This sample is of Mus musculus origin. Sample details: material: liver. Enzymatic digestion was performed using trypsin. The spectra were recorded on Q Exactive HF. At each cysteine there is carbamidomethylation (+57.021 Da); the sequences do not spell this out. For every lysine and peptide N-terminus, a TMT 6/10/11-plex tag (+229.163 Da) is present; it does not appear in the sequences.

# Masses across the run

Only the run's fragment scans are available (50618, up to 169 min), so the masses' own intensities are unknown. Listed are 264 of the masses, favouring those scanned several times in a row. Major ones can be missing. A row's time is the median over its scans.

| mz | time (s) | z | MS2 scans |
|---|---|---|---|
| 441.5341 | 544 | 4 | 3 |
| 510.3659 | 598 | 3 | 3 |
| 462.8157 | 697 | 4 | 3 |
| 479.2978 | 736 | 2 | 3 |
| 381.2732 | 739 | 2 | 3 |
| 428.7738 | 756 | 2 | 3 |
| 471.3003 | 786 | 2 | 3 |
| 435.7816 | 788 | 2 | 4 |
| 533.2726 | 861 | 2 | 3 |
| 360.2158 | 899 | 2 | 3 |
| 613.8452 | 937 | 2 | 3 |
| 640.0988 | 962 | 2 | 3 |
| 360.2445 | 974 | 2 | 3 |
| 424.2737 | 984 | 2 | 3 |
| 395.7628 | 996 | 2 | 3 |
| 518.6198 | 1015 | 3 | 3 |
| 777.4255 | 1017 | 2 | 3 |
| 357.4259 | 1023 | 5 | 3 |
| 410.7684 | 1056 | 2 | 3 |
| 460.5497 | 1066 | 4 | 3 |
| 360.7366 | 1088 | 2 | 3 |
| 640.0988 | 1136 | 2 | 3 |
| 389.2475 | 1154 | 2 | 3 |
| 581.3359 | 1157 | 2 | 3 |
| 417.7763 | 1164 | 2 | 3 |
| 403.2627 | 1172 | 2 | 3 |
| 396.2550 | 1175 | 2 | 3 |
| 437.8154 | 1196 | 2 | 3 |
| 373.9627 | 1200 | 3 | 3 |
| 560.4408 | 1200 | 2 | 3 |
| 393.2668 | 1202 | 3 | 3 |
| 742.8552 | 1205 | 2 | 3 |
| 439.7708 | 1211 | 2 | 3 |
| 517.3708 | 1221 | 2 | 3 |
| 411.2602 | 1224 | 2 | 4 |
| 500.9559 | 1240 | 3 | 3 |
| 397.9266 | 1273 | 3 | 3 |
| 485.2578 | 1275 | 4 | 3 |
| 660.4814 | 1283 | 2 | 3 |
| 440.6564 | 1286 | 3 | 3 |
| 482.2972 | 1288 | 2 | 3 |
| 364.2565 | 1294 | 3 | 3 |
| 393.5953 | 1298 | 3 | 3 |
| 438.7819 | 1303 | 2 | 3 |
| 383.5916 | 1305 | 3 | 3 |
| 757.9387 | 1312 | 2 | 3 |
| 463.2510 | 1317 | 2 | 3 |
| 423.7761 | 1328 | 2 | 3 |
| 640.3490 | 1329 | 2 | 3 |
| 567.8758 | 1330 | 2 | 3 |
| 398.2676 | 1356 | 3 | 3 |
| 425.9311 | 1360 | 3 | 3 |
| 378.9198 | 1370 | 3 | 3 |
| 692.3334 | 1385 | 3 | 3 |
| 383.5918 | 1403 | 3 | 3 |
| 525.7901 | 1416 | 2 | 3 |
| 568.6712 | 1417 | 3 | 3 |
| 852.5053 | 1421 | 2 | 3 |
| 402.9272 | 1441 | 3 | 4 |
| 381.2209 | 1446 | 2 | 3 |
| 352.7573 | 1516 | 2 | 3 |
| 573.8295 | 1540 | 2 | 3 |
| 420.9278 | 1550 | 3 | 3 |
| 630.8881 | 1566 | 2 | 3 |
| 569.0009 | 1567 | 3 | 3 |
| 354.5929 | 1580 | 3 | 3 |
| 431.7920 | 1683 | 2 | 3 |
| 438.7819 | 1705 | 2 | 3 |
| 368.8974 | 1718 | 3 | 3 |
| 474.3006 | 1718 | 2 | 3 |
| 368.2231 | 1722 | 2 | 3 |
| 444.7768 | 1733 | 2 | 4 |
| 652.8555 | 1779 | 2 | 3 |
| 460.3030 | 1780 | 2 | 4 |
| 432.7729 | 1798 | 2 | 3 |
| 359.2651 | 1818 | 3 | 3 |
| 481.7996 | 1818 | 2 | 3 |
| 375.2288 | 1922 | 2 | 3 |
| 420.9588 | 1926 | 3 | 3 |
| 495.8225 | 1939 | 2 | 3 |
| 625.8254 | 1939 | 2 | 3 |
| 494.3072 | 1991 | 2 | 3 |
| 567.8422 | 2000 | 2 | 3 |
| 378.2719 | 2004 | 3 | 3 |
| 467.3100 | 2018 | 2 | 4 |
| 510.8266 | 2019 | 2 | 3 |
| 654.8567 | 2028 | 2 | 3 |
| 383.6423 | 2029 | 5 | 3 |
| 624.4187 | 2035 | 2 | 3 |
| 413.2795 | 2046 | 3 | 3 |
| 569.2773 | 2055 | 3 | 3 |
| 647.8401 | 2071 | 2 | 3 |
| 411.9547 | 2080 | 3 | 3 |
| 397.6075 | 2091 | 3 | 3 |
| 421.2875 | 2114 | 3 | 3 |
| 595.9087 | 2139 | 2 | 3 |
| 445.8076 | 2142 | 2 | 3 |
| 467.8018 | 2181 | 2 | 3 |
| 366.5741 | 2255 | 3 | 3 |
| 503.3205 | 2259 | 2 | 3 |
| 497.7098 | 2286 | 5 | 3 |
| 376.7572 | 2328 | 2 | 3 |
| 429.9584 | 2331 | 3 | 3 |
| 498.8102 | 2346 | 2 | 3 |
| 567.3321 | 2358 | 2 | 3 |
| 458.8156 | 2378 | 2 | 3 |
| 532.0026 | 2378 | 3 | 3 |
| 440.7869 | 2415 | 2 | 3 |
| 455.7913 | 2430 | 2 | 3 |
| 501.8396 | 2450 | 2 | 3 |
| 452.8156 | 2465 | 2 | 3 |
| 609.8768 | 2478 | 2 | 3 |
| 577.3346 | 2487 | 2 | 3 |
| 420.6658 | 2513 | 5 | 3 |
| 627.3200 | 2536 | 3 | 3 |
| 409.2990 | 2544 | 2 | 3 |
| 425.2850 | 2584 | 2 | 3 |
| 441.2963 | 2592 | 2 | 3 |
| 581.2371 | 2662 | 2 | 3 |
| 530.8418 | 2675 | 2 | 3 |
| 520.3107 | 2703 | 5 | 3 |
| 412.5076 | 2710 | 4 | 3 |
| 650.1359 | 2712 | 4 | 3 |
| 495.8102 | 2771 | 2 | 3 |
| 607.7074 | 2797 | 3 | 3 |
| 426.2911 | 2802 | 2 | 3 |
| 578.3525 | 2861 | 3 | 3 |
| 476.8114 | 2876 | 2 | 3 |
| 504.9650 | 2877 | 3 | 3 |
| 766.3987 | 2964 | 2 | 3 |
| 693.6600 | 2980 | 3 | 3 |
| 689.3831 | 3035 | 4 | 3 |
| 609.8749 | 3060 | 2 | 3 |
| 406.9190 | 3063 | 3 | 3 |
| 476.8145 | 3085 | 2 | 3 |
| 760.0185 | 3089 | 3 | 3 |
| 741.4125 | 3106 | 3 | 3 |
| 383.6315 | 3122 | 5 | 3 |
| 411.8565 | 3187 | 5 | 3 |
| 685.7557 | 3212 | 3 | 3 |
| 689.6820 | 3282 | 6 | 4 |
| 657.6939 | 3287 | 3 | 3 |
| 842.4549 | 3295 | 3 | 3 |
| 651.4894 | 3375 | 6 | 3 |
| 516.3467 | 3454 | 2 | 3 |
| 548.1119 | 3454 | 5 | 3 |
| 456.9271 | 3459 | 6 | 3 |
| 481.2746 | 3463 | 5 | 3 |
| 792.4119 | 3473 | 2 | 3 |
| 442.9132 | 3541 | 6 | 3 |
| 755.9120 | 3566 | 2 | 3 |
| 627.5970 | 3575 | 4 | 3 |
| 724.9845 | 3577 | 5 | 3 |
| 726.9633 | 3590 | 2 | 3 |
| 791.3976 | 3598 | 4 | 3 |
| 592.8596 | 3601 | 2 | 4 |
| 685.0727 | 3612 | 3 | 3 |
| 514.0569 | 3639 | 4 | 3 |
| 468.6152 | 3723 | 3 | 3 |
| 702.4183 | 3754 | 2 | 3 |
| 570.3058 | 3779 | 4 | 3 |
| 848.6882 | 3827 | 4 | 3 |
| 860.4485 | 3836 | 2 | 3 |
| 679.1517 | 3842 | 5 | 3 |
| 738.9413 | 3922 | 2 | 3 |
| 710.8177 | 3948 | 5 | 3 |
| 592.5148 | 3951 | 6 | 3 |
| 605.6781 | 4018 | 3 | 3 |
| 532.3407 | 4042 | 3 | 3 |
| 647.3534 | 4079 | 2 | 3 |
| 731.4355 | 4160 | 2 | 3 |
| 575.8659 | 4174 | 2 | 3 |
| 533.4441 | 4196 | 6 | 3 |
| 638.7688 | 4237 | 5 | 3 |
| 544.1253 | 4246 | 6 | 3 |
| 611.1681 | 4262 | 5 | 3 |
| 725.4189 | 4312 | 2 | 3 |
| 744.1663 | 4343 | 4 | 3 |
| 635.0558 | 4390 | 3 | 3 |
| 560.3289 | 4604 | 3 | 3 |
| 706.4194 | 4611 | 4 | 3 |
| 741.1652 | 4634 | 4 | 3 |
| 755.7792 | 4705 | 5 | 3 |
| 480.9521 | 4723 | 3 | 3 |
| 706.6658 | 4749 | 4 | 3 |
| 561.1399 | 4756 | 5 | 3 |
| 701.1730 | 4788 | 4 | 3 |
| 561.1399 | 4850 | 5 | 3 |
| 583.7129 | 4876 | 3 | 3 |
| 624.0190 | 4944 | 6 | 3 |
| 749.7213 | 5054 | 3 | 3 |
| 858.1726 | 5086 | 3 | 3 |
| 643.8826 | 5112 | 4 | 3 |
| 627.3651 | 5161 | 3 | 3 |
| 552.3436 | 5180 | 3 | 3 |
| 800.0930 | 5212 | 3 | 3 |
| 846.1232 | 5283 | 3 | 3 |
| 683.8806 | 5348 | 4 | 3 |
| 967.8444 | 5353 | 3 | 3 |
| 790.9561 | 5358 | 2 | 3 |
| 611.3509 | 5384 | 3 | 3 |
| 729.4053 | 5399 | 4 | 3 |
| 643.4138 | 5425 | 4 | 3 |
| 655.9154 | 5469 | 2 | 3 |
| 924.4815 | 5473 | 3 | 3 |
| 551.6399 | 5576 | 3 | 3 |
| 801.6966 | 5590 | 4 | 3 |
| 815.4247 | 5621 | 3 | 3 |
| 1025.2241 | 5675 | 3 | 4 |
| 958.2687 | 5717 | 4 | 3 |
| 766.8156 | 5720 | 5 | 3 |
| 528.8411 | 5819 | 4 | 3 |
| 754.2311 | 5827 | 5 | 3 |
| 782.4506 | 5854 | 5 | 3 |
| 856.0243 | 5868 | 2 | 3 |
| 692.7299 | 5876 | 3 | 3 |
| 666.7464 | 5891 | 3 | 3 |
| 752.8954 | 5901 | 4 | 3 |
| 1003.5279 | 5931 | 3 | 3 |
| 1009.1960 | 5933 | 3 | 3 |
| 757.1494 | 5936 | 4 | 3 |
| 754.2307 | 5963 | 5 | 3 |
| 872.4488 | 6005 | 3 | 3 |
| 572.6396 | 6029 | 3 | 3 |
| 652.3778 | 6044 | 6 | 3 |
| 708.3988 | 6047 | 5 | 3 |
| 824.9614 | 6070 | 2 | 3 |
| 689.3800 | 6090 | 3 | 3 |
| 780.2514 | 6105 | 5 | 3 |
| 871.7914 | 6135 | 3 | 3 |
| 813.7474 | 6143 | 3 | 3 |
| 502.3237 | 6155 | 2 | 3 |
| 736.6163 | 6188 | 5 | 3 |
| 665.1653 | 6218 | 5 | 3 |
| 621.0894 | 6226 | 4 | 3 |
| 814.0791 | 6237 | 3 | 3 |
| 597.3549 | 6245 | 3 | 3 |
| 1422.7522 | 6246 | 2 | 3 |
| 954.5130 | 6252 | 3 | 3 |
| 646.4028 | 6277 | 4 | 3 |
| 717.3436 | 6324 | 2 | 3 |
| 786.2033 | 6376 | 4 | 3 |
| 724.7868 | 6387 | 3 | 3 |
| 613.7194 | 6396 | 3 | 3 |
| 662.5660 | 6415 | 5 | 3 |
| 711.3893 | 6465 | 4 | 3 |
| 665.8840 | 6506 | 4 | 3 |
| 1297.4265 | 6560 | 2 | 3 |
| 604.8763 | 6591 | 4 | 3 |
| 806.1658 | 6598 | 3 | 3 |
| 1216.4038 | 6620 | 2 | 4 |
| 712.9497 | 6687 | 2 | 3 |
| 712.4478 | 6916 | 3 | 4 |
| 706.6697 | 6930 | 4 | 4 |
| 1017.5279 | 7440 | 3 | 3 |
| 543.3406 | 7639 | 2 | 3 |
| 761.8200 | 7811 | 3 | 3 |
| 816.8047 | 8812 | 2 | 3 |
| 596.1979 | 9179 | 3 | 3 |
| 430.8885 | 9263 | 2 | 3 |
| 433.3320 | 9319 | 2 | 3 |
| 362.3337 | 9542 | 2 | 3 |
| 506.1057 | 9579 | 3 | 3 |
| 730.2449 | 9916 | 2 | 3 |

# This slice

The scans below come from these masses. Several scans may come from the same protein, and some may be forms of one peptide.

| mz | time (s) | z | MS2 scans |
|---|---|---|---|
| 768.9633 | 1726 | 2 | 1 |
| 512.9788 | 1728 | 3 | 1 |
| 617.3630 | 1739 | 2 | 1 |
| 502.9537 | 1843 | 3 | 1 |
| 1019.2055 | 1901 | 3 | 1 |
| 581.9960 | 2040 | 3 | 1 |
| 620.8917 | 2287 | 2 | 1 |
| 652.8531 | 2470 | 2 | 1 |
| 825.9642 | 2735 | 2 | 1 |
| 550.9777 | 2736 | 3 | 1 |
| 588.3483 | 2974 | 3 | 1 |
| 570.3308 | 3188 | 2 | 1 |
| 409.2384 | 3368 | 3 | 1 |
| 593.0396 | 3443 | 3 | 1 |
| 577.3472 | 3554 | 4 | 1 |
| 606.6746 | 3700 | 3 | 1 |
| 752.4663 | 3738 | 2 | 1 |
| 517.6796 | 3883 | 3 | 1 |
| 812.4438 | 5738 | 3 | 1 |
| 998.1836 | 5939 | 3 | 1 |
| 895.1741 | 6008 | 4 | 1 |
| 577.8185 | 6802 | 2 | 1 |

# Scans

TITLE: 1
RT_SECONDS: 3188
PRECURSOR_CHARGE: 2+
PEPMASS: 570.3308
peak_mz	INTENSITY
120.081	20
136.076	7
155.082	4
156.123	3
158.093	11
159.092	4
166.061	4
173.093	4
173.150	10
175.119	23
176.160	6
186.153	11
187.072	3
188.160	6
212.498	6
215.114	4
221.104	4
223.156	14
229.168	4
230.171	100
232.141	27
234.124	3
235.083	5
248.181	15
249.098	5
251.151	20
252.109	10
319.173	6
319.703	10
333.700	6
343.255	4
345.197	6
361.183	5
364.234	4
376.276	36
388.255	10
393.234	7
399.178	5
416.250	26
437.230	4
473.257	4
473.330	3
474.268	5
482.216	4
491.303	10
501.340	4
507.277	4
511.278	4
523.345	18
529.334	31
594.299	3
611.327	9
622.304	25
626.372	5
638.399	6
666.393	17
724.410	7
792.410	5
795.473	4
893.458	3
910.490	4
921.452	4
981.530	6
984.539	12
Top candidate: WIHIEGR
Conf.: 0.99
From: Ketohexokinase (Khk, P97328)
Marked peaks: 175.12 -> y1, 232.14 -> y2, 361.18 -> y3, 474.27 -> y4, 611.33 -> y5, 724.41 -> y6, 416.25 -> b1, 529.33 -> b2, 666.39 -> b3, 158.09 -> y1-NH3, 215.11 -> y2-NH3, 594.30 -> y5-NH3, 388.26 -> a1, 501.34 -> a2, 638.40 -> a3, 364.23 -> IHI internal, 159.09 -> W immonium, 230.17 -> intact tag

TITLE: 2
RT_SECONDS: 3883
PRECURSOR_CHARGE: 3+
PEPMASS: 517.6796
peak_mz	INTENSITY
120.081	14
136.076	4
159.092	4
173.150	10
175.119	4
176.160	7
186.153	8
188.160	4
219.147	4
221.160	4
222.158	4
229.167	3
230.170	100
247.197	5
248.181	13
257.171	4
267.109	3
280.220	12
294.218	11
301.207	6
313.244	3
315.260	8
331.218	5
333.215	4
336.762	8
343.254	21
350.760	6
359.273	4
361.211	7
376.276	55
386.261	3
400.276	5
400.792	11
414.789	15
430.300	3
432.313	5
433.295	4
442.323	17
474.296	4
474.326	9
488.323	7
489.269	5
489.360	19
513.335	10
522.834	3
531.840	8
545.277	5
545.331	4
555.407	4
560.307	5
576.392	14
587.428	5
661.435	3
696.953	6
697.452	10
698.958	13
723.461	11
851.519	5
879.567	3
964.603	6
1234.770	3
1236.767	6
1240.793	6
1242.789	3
Top candidate: KLQFSLK
Conf.: 0.99
From: Transcription factor BTF3 (Btf3, Q64152)
Marked peaks: 376.28 -> y1, 489.36 -> y2, 576.39 -> y3, 723.46 -> y4, 851.52 -> y5, 964.60 -> y6, 587.43 -> b1, 294.22 -> b1++, 350.76 -> b2++, 414.79 -> b3++, 488.32 -> b4++, 531.84 -> b5++, 474.30 -> y6-NH3++, 522.83 -> b5-H2O++, 120.08 -> F immonium, 230.17 -> intact tag

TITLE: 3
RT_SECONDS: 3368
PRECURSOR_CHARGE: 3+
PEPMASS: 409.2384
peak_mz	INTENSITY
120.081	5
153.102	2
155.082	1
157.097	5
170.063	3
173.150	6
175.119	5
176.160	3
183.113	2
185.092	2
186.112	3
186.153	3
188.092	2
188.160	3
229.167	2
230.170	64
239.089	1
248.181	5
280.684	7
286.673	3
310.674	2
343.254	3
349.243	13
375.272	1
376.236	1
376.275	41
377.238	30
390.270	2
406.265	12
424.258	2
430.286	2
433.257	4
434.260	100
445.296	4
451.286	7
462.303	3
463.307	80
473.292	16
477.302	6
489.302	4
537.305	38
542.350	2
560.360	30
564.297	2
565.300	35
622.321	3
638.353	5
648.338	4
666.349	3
Top candidate: FGMTPSK
Conf.: 0.99
From: Transitional endoplasmic reticulum ATPase (Vcp, Q01853)
Marked peaks: 376.28 -> y1, 463.31 -> y2, 560.36 -> y3, 280.68 -> y3++, 377.24 -> b1, 434.26 -> b2, 565.30 -> b3, 666.35 -> b4, 445.30 -> y2-H2O, 542.35 -> y3-H2O, 648.34 -> b4-H2O, 349.24 -> a1, 406.27 -> a2, 537.31 -> a3, 638.35 -> a4, 157.10 -> PS-CO internal, 185.09 -> PS internal, 120.08 -> F immonium, 230.17 -> intact tag

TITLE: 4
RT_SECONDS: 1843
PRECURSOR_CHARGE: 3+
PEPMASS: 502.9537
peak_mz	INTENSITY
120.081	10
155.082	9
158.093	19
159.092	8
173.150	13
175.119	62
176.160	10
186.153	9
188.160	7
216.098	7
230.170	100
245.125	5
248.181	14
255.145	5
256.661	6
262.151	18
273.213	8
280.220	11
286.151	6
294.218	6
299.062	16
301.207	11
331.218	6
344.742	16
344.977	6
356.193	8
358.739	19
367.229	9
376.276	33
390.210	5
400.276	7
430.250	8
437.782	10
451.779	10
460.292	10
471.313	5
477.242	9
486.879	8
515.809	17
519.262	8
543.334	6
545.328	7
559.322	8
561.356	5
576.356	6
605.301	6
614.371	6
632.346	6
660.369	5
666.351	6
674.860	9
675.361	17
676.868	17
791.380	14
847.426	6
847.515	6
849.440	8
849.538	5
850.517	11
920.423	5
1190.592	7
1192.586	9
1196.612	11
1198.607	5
Top candidate: KEWQSSQR
Conf.: 0.99
From: Early endosome antigen 1 (Eea1, Q8BL66)
Marked peaks: 175.12 -> y1, 390.21 -> y3, 477.24 -> y4, 605.30 -> y5, 791.38 -> y6, 920.42 -> y7, 294.22 -> b1++, 358.74 -> b2++, 451.78 -> b3++, 515.81 -> b4++, 559.32 -> b5++, 158.09 -> y1-NH3, 286.15 -> y2-NH3, 159.09 -> W immonium, 230.17 -> intact tag

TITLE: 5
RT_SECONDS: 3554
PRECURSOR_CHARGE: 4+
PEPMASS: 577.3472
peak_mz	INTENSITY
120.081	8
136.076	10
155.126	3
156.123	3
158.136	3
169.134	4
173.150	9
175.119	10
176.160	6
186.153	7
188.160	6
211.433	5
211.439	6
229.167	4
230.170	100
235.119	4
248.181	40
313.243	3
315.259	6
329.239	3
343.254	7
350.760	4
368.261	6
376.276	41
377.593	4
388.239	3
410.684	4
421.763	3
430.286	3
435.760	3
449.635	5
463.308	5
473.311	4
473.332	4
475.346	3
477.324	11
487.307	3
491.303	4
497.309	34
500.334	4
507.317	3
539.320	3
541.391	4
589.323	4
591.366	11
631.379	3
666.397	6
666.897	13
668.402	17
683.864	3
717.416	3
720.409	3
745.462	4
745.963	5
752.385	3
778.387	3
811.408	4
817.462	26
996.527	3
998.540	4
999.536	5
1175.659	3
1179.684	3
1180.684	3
Top candidate: WKKPFDPENTK
Conf.: 0.90
From: Alpha-1-antitrypsin 1-5 (Serpina1e, Q00898)
Marked peaks: 376.28 -> y1, 477.32 -> y2, 591.37 -> y3, 720.41 -> y4, 817.46 -> y5, 377.59 -> b3+++, 745.46 -> b6++, 497.31 -> b6+++, 717.42 -> KPFD internal, 120.08 -> F immonium, 230.17 -> intact tag, 745.96 -> b6++ isotope

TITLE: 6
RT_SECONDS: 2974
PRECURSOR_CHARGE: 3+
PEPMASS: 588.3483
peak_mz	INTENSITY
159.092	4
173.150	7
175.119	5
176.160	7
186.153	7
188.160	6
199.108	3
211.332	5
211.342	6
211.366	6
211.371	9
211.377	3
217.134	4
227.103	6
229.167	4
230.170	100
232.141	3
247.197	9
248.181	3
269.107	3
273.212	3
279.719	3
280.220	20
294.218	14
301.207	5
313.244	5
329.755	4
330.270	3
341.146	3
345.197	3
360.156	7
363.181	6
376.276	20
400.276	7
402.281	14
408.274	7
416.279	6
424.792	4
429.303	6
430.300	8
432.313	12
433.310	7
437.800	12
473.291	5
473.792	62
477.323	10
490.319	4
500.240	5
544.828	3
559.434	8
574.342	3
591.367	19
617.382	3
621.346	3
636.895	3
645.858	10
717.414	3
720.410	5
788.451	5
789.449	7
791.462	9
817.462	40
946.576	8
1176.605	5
Compared with scan 5, this peptide measures about 543.34 Da lighter. The peaks in common include that scan's y1, y2, y3, y4 and y5. Moved by the same mass, divided by the ion's charge: that scan's b6++ to 473.79 (b4++ here).
Top candidate: KPFDPENTK
Conf.: 0.99
From: Alpha-1-antitrypsin 1-5 (Serpina1e, Q00898)
Marked peaks: 376.28 -> y1, 477.32 -> y2, 591.37 -> y3, 720.41 -> y4, 817.46 -> y5, 1176.61 -> y8, 294.22 -> b1++, 416.28 -> b3++, 946.58 -> b4, 473.79 -> b4++, 574.34 -> y3-NH3, 559.43 -> a1, 341.15 -> PEN internal, 360.16 -> PFD internal, 230.17 -> intact tag

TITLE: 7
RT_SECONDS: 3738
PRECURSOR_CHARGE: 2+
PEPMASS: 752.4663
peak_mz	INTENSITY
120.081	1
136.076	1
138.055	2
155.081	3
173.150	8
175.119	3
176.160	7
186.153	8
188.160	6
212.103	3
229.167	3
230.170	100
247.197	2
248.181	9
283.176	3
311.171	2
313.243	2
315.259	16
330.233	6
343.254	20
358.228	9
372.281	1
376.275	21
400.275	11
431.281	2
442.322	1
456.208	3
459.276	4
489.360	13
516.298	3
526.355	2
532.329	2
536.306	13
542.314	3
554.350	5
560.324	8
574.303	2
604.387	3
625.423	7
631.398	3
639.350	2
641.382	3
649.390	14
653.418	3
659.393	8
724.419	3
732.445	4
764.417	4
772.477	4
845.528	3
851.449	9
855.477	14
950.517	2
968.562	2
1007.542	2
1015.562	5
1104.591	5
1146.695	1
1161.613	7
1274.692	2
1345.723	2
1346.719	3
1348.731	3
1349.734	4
Top candidate: QTTVIQDLK
Conf.: 0.90
From: Early endosome antigen 1 (Eea1, Q8BL66)
Marked peaks: 376.28 -> y1, 489.36 -> y2, 604.39 -> y3, 732.45 -> y4, 845.53 -> y5, 1146.70 -> y8, 358.23 -> b1, 459.28 -> b2, 560.32 -> b3, 659.39 -> b4, 772.48 -> b5, 1015.56 -> b7, 542.31 -> b3-H2O, 641.38 -> b4-H2O, 330.23 -> a1, 431.28 -> a2, 532.33 -> a3, 631.40 -> a4, 230.17 -> intact tag
Probable co-eluting peptide: LGPGVSDICK, charge 2, m/z 752.43; its peaks: 400.28 -> b2, 536.31 -> y2, 554.35 -> b4, 649.39 -> y3, 653.42 -> b5, 764.42 -> y4, 851.45 -> y5, 855.48 -> b7, 950.52 -> y6, 968.56 -> b8, 1007.54 -> y7, 1104.59 -> y8, 1161.61 -> y9

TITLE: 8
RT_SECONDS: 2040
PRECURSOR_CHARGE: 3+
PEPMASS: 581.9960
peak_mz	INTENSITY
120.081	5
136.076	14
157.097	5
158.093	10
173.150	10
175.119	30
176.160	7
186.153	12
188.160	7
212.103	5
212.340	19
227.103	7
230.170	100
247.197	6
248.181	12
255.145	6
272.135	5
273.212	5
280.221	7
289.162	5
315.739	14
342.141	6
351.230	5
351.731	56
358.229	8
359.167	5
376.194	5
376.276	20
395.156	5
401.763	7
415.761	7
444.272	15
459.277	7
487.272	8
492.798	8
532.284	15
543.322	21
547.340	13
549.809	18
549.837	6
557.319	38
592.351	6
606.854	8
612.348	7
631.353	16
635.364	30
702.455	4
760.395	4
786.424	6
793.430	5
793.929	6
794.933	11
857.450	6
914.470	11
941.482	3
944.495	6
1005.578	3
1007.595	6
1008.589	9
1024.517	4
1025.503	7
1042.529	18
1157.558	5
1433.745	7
Top candidate: KDQGPEVGVSNR
Conf.: 0.99
From: Sulfate anion transporter 1 (Slc26a1, P58735)
Marked peaks: 175.12 -> y1, 289.16 -> y2, 376.19 -> y3, 532.28 -> y5, 631.35 -> y6, 760.40 -> y7, 857.45 -> y8, 914.47 -> y9, 1042.53 -> y10, 1157.56 -> y11, 702.46 -> b2, 351.73 -> b2++, 415.76 -> b3++, 444.27 -> b4++, 492.80 -> b5++, 557.32 -> b6++, 606.85 -> b7++, 635.36 -> b8++, 158.09 -> y1-NH3, 272.14 -> y2-NH3, 359.17 -> y3-NH3, 1024.52 -> y10-H2O, 1025.50 -> y10-NH3, 157.10 -> VG internal, 227.10 -> PE internal, 230.17 -> intact tag

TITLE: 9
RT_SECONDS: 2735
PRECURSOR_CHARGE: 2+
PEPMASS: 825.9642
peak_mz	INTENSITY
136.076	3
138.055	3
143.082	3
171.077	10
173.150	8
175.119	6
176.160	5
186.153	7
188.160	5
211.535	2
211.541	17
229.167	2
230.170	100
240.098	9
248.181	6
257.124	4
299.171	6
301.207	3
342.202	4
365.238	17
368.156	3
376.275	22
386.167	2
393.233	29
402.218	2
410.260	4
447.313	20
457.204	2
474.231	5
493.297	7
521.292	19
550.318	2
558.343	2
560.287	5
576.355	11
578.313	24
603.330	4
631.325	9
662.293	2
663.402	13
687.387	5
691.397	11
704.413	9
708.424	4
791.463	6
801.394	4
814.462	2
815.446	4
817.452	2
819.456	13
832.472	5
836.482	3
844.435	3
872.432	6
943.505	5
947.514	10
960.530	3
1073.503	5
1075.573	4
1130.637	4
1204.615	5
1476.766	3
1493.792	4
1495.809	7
Top candidate: YQGLQQQEAK
Conf.: 0.99
From: Early endosome antigen 1 (Eea1, Q8BL66)
Marked peaks: 376.28 -> y1, 447.31 -> y2, 576.36 -> y3, 704.41 -> y4, 832.47 -> y5, 960.53 -> y6, 1130.64 -> y8, 393.23 -> b1, 521.29 -> b2, 578.31 -> b3, 691.40 -> b4, 819.46 -> b5, 947.51 -> b6, 1075.57 -> b7, 1204.62 -> b8, 558.34 -> y3-H2O, 687.39 -> y4-NH3, 814.46 -> y5-H2O, 815.45 -> y5-NH3, 943.51 -> y6-NH3, 365.24 -> a1, 493.30 -> a2, 550.32 -> a3, 663.40 -> a4, 791.46 -> a5, 817.45 -> prec-NH3++, 257.12 -> QQ internal, 299.17 -> QGL internal, 368.16 -> QQE-H2O internal, 386.17 -> QQE internal, 457.20 -> QQEA internal, 136.08 -> Y immonium, 230.17 -> intact tag

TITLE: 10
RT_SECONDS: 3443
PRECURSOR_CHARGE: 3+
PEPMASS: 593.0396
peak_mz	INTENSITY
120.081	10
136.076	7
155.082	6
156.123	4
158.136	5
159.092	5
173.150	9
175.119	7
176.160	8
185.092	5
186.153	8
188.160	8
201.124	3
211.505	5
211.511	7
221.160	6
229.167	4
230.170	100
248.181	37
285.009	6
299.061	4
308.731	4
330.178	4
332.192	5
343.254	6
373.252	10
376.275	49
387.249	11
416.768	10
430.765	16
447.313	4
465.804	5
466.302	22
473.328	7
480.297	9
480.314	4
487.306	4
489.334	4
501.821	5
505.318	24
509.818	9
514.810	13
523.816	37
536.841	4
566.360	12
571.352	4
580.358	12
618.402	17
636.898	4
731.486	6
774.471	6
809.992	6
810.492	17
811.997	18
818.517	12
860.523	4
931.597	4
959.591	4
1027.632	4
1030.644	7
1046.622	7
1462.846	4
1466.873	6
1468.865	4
Top candidate: GKESVSLLEK
Conf.: 0.99
From: Early endosome antigen 1 (Eea1, Q8BL66)
Marked peaks: 376.28 -> y1, 505.32 -> y2, 618.40 -> y3, 731.49 -> y4, 818.52 -> y5, 387.25 -> b3++, 860.52 -> b4, 430.77 -> b4++, 959.59 -> b5, 480.30 -> b5++, 1046.62 -> b6, 523.82 -> b6++, 580.36 -> b7++, 636.90 -> b8++, 487.31 -> y2-H2O, 514.81 -> b6-H2O++, 571.35 -> b7-H2O++, 931.60 -> a5, 230.17 -> intact tag

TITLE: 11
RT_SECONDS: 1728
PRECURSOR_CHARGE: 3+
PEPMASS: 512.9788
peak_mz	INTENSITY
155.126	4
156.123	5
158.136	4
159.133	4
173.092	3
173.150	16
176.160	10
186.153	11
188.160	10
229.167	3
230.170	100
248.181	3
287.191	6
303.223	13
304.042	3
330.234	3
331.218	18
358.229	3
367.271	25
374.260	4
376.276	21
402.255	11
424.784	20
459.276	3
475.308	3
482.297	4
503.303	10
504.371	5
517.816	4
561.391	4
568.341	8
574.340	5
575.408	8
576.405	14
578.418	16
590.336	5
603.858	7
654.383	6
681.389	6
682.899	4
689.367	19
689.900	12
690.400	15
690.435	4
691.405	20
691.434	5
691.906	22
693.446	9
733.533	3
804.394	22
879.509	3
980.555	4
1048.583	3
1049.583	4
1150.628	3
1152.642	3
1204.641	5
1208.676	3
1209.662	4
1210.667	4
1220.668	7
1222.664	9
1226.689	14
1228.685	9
Top candidate: TATADDKK
Conf.: 0.99
From: Transcription factor BTF3 (Btf3, Q64152) (or a close relative)
Marked peaks: 376.28 -> y1, 733.53 -> y2, 367.27 -> y2++, 424.78 -> y3++, 482.30 -> y4++, 517.82 -> y5++, 568.34 -> y6++, 603.86 -> y7++, 331.22 -> b1, 402.26 -> b2, 503.30 -> b3, 574.34 -> b4, 689.37 -> b5, 804.39 -> b6, 303.22 -> a1, 374.26 -> a2, 475.31 -> a3, 230.17 -> intact tag

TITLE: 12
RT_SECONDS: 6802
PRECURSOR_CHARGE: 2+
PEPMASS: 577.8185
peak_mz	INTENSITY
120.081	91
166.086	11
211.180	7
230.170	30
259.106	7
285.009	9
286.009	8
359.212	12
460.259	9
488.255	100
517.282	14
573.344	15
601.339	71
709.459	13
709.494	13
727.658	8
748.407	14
Top candidate: EELFQLF
Conf.: 0.98
From: Ketohexokinase (Khk, P97328)
Marked peaks: 166.09 -> y1, 359.21 -> b1, 488.26 -> b2, 601.34 -> b3, 748.41 -> b4, 460.26 -> a2, 573.34 -> a3, 120.08 -> F immonium, 230.17 -> intact tag

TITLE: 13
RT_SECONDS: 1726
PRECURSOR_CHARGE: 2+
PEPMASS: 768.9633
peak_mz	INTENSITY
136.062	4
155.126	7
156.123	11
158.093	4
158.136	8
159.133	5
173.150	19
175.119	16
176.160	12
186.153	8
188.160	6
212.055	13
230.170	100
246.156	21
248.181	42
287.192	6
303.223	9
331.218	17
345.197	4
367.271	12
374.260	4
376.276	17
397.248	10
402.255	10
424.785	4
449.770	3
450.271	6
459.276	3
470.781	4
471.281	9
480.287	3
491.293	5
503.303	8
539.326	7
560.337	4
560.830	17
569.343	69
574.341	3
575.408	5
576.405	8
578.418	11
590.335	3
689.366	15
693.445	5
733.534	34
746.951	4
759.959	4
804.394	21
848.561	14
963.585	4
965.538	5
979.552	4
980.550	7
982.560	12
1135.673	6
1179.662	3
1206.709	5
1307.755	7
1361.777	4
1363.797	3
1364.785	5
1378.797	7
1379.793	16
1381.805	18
The same neutral mass as scan 11, in a different charge state and at about the same time. Recurring here: scan 11's b1, b2, b3, b4, b5, b6, y1 and y2.
Top candidate: TATADDKK
Conf.: 0.99
From: Transcription factor BTF3 (Btf3, Q64152) (or a close relative)
Marked peaks: 376.28 -> y1, 733.53 -> y2, 848.56 -> y3, 963.59 -> y4, 1135.67 -> y6, 1206.71 -> y7, 331.22 -> b1, 402.26 -> b2, 503.30 -> b3, 574.34 -> b4, 689.37 -> b5, 804.39 -> b6, 303.22 -> a1, 374.26 -> a2, 759.96 -> prec-H2O++, 230.17 -> intact tag

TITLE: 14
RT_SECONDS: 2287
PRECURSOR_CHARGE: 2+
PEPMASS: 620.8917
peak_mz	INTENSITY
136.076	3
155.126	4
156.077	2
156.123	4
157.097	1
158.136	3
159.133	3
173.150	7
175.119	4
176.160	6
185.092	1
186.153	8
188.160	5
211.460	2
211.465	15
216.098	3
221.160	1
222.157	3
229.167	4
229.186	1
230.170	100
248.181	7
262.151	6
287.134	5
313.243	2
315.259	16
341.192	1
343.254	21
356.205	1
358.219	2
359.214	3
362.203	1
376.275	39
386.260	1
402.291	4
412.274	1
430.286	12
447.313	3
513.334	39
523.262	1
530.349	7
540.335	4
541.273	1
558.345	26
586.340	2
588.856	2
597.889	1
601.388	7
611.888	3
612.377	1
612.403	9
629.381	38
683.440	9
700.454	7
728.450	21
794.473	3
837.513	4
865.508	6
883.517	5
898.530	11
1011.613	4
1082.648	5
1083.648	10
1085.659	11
Top candidate: LSQAVHK
Conf.: 0.99
From: Alpha-1-antitrypsin 1-5 (Serpina1e, Q00898) (or a close relative)
Marked peaks: 376.28 -> y1, 513.33 -> y2, 612.40 -> y3, 683.44 -> y4, 898.53 -> y6, 343.25 -> b1, 430.29 -> b2, 558.35 -> b3, 629.38 -> b4, 728.45 -> b5, 865.51 -> b6, 794.47 -> y5-NH3, 412.27 -> b2-H2O, 540.34 -> b3-H2O, 315.26 -> a1, 402.29 -> a2, 530.35 -> a3, 601.39 -> a4, 700.45 -> a5, 837.51 -> a6, 611.89 -> prec-H2O++, 612.38 -> prec-NH3++, 216.10 -> SQ internal, 287.13 -> SQA internal, 230.17 -> intact tag

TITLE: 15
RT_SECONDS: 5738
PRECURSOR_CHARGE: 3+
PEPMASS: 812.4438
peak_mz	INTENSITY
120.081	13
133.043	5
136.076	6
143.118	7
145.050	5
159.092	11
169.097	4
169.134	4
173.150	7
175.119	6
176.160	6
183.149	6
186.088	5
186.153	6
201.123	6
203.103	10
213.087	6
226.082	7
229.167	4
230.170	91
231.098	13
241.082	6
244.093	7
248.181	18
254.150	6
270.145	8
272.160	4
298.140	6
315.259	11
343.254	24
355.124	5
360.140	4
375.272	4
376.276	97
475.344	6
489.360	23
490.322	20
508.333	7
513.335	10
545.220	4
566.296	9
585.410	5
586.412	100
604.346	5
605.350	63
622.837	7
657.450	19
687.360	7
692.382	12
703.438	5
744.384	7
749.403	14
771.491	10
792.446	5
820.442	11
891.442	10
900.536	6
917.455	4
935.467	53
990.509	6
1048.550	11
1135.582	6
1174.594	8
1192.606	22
Top candidate: IFN(deam)SGADLSGITEENAPLK
Conf.: 0.99
From: Alpha-1-antitrypsin 1-5 (Serpina1e, Q00898)
Marked peaks: 376.28 -> y1, 489.36 -> y2, 586.41 -> y3, 657.45 -> y4, 771.49 -> y5, 900.54 -> y6, 343.25 -> b1, 490.32 -> b2, 605.35 -> b3, 692.38 -> b4, 749.40 -> b5, 820.44 -> b6, 935.47 -> b7, 1048.55 -> b8, 1135.58 -> b9, 1192.61 -> b10, 917.46 -> b7-H2O, 1174.59 -> b10-H2O, 315.26 -> a1, 792.45 -> a6, 169.10 -> AP internal, 186.09 -> NA internal, 201.12 -> LS internal, 203.10 -> TE-CO internal, 213.09 -> TE-H2O internal, 226.08 -> EN-H2O internal, 231.10 -> TE internal, 244.09 -> EN internal, 254.15 -> GIT-H2O internal, 272.16 -> GIT internal, 360.14 -> TEE internal, 120.08 -> F immonium, 230.17 -> intact tag

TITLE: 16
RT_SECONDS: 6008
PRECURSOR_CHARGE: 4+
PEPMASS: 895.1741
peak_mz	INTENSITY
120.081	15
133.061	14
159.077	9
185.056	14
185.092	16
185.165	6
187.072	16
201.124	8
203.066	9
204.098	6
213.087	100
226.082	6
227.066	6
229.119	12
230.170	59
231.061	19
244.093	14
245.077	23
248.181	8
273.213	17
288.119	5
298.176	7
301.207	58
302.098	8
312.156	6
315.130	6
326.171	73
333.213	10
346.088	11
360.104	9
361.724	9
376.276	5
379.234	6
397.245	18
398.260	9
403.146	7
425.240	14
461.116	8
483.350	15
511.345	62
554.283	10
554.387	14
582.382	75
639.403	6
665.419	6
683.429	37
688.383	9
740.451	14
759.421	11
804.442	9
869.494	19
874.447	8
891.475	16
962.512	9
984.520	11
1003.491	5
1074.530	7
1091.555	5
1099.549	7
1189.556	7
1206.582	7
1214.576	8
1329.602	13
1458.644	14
Top candidate: APLATGEDDDDEVPDLVENFDEASKNEAN
Conf.: 0.99
From: Transcription factor BTF3 (Btf3, Q64152)
Marked peaks: 133.06 -> y1, 204.10 -> y2, 804.44 -> y5, 891.48 -> y6, 962.51 -> y7, 1091.56 -> y8, 1206.58 -> y9, 301.21 -> b1, 398.26 -> b2, 511.35 -> b3, 582.38 -> b4, 683.43 -> b5, 740.45 -> b6, 869.49 -> b7, 984.52 -> b8, 1099.55 -> b9, 1214.58 -> b10, 1329.60 -> b11, 1458.64 -> b12, 187.07 -> y2-NH3, 315.13 -> y3-H2O, 874.45 -> y6-NH3, 1074.53 -> y8-NH3, 1189.56 -> y9-NH3, 665.42 -> b5-H2O, 273.21 -> a1, 483.35 -> a3, 554.39 -> a4, 159.08 -> TG internal, 185.09 -> PD-CO internal, 201.12 -> EV-CO internal, 203.07 -> DD-CO internal, 213.09 -> PD internal, 226.08 -> EN-H2O internal, 227.07 -> ED-H2O internal, 229.12 -> EV internal, 231.06 -> DD internal, 244.09 -> EN internal, 245.08 -> ED internal, 288.12 -> TGE internal, 302.10 -> GED internal, 312.16 -> VPD internal, 326.17 -> EVP internal, 346.09 -> DDD internal, 360.10 -> EDD internal, 403.15 -> TGED internal, 425.24 -> VPDL internal, 461.12 -> DDDD internal, 554.28 -> PDLVE internal, 688.38 -> SKNE internal, 120.08 -> F immonium, 230.17 -> intact tag

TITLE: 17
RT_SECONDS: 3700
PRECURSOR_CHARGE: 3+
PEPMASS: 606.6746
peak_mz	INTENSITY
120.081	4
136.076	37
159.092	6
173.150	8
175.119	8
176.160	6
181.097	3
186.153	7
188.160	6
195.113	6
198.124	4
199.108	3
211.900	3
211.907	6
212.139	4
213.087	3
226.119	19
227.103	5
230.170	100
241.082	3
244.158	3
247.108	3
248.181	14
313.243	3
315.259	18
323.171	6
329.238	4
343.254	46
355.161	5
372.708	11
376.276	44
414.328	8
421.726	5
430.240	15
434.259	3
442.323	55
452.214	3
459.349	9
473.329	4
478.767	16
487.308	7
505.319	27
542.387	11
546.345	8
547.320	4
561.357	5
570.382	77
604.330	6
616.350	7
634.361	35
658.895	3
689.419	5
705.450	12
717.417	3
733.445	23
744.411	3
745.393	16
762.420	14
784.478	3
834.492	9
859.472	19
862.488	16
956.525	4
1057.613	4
Top candidate: LVQYEPPQEEK
Conf.: 0.99
From: c-Myc-binding protein (Mycbp, Q9EQS3)
Marked peaks: 376.28 -> y1, 505.32 -> y2, 634.36 -> y3, 762.42 -> y4, 859.47 -> y5, 430.24 -> y5++, 956.53 -> y6, 478.77 -> y6++, 343.25 -> b1, 442.32 -> b2, 570.38 -> b3, 733.45 -> b4, 862.49 -> b5, 487.31 -> y2-H2O, 244.16 -> y2-H2O++, 616.35 -> y3-H2O, 744.41 -> y4-H2O, 745.39 -> y4-NH3, 372.71 -> y4-H2O++, 421.73 -> y5-NH3++, 315.26 -> a1, 414.33 -> a2, 542.39 -> a3, 705.45 -> a4, 834.49 -> a5, 195.11 -> PP internal, 198.12 -> PQ-CO internal, 199.11 -> EP-CO internal, 226.12 -> PQ internal, 227.10 -> EP internal, 323.17 -> PPQ internal, 355.16 -> PQE internal, 452.21 -> EPPQ internal, 136.08 -> Y immonium, 230.17 -> intact tag

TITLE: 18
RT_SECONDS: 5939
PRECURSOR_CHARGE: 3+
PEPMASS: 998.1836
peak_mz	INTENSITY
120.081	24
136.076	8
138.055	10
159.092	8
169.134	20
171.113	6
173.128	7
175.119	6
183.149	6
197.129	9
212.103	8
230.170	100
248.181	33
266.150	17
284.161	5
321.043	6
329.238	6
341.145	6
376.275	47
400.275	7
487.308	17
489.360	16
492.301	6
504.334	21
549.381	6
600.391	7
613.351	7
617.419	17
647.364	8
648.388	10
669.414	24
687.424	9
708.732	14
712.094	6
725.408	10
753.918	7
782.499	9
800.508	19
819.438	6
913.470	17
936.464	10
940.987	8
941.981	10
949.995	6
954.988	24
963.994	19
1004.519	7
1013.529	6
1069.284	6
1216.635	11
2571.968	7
Top candidate: not identified

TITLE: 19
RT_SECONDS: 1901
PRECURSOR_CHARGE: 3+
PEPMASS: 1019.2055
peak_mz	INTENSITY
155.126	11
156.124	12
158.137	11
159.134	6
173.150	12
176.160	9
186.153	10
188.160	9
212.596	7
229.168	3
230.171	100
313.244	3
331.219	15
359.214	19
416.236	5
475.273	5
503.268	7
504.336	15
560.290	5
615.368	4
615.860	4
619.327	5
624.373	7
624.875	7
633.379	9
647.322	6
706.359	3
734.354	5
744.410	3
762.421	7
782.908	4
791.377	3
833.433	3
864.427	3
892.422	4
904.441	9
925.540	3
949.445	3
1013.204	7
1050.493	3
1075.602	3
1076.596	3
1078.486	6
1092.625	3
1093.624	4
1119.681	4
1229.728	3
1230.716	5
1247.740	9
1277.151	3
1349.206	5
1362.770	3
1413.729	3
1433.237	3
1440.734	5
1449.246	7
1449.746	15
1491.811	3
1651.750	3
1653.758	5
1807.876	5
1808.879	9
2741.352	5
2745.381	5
Top candidate: EGSGSSGTWEQKEDQKEEK
Conf.: 0.70
Other contenders: something unlisted (confidence 0.30)
Marked peaks: 1119.68 -> y5, 1349.21 -> y18++, 359.21 -> b1, 416.24 -> b2, 503.27 -> b3, 560.29 -> b4, 647.32 -> b5, 734.35 -> b6, 791.38 -> b7, 892.42 -> b8, 331.22 -> a1, 475.27 -> a3, 619.33 -> a5, 706.36 -> a6, 864.43 -> a8, 1013.20 -> prec-H2O+++, 615.37 -> EQK internal, 744.41 -> EQKE internal, 230.17 -> intact tag

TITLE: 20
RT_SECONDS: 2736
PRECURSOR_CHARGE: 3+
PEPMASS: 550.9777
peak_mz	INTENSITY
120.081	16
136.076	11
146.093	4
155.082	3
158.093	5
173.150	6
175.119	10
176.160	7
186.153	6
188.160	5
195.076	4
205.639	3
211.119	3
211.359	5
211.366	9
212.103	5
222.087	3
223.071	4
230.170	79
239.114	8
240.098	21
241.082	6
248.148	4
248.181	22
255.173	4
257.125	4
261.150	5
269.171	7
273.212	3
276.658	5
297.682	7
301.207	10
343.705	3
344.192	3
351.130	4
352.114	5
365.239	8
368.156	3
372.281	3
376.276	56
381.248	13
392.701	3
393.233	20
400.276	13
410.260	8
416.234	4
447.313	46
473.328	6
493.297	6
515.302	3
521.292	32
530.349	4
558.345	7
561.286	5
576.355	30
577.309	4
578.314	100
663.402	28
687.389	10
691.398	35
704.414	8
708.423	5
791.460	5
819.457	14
Same neutral mass as scan 9, in a different charge state and at about the same time. Shared peaks include scan 9's b2, b3, b4, b5, y1, y2, y3 and y4.
Top candidate: YQGLQQQEAK
Conf.: 0.99
From: Early endosome antigen 1 (Eea1, Q8BL66)
Marked peaks: 376.28 -> y1, 447.31 -> y2, 576.36 -> y3, 704.41 -> y4, 393.23 -> b1, 521.29 -> b2, 578.31 -> b3, 691.40 -> b4, 819.46 -> b5, 558.35 -> y3-H2O, 687.39 -> y4-NH3, 343.71 -> y4-H2O++, 561.29 -> b3-NH3, 365.24 -> a1, 493.30 -> a2, 663.40 -> a4, 791.46 -> a5, 257.13 -> QQ internal, 136.08 -> Y immonium, 230.17 -> intact tag

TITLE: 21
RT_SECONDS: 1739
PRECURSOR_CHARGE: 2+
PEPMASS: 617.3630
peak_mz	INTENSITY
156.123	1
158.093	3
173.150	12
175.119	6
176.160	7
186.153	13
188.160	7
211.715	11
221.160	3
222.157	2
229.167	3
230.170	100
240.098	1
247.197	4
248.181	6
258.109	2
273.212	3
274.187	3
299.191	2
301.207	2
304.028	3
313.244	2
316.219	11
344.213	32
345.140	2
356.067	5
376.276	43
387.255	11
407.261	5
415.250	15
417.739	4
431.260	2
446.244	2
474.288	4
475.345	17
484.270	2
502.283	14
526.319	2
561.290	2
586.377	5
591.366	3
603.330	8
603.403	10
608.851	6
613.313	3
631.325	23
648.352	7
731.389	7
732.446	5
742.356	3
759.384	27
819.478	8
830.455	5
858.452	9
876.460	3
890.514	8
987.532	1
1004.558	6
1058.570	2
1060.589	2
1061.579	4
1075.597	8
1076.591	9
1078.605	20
Top candidate: NASEQVK
Conf.: 0.99
From: Ketohexokinase (Khk, P97328)
Marked peaks: 376.28 -> y1, 475.35 -> y2, 603.40 -> y3, 732.45 -> y4, 819.48 -> y5, 890.51 -> y6, 344.21 -> b1, 415.25 -> b2, 502.28 -> b3, 631.33 -> b4, 759.38 -> b5, 858.45 -> b6, 586.38 -> y3-NH3, 484.27 -> b3-H2O, 613.31 -> b4-H2O, 742.36 -> b5-NH3, 316.22 -> a1, 387.26 -> a2, 474.29 -> a3, 603.33 -> a4, 731.39 -> a5, 830.46 -> a6, 608.85 -> prec-NH3++, 240.10 -> EQ-H2O internal, 258.11 -> EQ internal, 345.14 -> SEQ internal, 230.17 -> intact tag

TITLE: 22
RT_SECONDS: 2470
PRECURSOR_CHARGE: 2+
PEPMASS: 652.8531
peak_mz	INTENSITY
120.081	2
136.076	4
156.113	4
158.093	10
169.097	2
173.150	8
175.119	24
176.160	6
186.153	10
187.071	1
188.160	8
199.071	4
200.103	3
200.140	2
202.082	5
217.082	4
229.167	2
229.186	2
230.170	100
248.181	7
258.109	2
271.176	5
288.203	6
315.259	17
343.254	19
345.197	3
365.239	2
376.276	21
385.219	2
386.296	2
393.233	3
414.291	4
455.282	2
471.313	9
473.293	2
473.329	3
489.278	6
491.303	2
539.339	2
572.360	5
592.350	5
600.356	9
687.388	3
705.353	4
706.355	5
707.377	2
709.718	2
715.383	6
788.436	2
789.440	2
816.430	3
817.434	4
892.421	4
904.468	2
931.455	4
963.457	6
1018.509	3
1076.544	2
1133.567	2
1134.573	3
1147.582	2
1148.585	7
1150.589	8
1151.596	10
Top candidate: LAGESESNLR
Conf.: 0.99
From: Transitional endoplasmic reticulum ATPase (Vcp, Q01853)
Marked peaks: 175.12 -> y1, 288.20 -> y2, 489.28 -> y4, 705.35 -> y6, 343.25 -> b1, 414.29 -> b2, 471.31 -> b3, 600.36 -> b4, 687.39 -> b5, 816.43 -> b6, 158.09 -> y1-NH3, 271.18 -> y2-NH3, 385.22 -> y3-NH3, 315.26 -> a1, 386.30 -> a2, 572.36 -> a4, 788.44 -> a6, 258.11 -> AGE internal, 230.17 -> intact tag

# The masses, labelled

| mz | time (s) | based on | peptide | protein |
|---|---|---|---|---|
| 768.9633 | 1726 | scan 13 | TATADDKK | Btf3 (or a close relative) |
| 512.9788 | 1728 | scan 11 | TATADDKK | Btf3 (or a close relative) |
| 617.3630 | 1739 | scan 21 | NASEQVK | Khk |
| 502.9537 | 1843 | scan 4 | KEWQSSQR | Eea1 |
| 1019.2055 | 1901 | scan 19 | EGSGSSGTWEQKEDQKEEK (uncertain) | - |
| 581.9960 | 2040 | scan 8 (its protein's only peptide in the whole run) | KDQGPEVGVSNR | Slc26a1 (rests on one peptide) |
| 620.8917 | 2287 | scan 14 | LSQAVHK | Serpina1e (or a close relative) |
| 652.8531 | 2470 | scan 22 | LAGESESNLR | Vcp |
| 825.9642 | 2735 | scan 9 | YQGLQQQEAK | Eea1 |
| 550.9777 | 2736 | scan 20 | YQGLQQQEAK | Eea1 |
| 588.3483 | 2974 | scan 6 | KPFDPENTK | Serpina1e |
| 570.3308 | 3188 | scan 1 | WIHIEGR | Khk |
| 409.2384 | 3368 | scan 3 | FGMTPSK | Vcp |
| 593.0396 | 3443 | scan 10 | GKESVSLLEK | Eea1 |
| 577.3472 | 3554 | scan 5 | WKKPFDPENTK | Serpina1e |
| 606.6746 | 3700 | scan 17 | LVQYEPPQEEK | Mycbp |
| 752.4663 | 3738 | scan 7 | QTTVIQDLK | Eea1 |
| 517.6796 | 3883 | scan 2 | KLQFSLK | Btf3 |
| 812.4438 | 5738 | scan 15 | IFN(deam)SGADLSGITEENAPLK | Serpina1e |
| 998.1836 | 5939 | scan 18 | not assigned | - |
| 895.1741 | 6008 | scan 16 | APLATGEDDDDEVPDLVENFDEASKNEAN | Btf3 |
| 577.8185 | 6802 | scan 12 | EELFQLF | Khk |

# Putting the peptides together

- Scans 1, 12 and 21: 3 peptides of Ketohexokinase (Khk, P97328). These scans cover residues 135-148 and 177-183 of its 298 residues.
- Scans 2, 11, 13 and 16: 3 peptides of Transcription factor BTF3 (Btf3, Q64152). These scans cover residues 78-91 and 176-204 of its 204 residues. 1 of the peptides could also come from a close relative.
- Scans 3 and 22: 2 peptides of Transitional endoplasmic reticulum ATPase (Vcp, Q01853). These scans cover residues 278-287 and 506-512 of its 806 residues.
- Scans 4, 7, 9, 10 and 20: 4 peptides of Early endosome antigen 1 (Eea1, Q8BL66). These scans cover residues 116-125, 203-211, 535-544 and 1255-1262 of its 1411 residues.
- Scans 5, 6, 14 and 15: 4 peptides of Alpha-1-antitrypsin 1-5 (Serpina1e, Q00898). These scans cover residues 212-222 and 329-354 of its 413 residues. 1 of the peptides could also come from a close relative.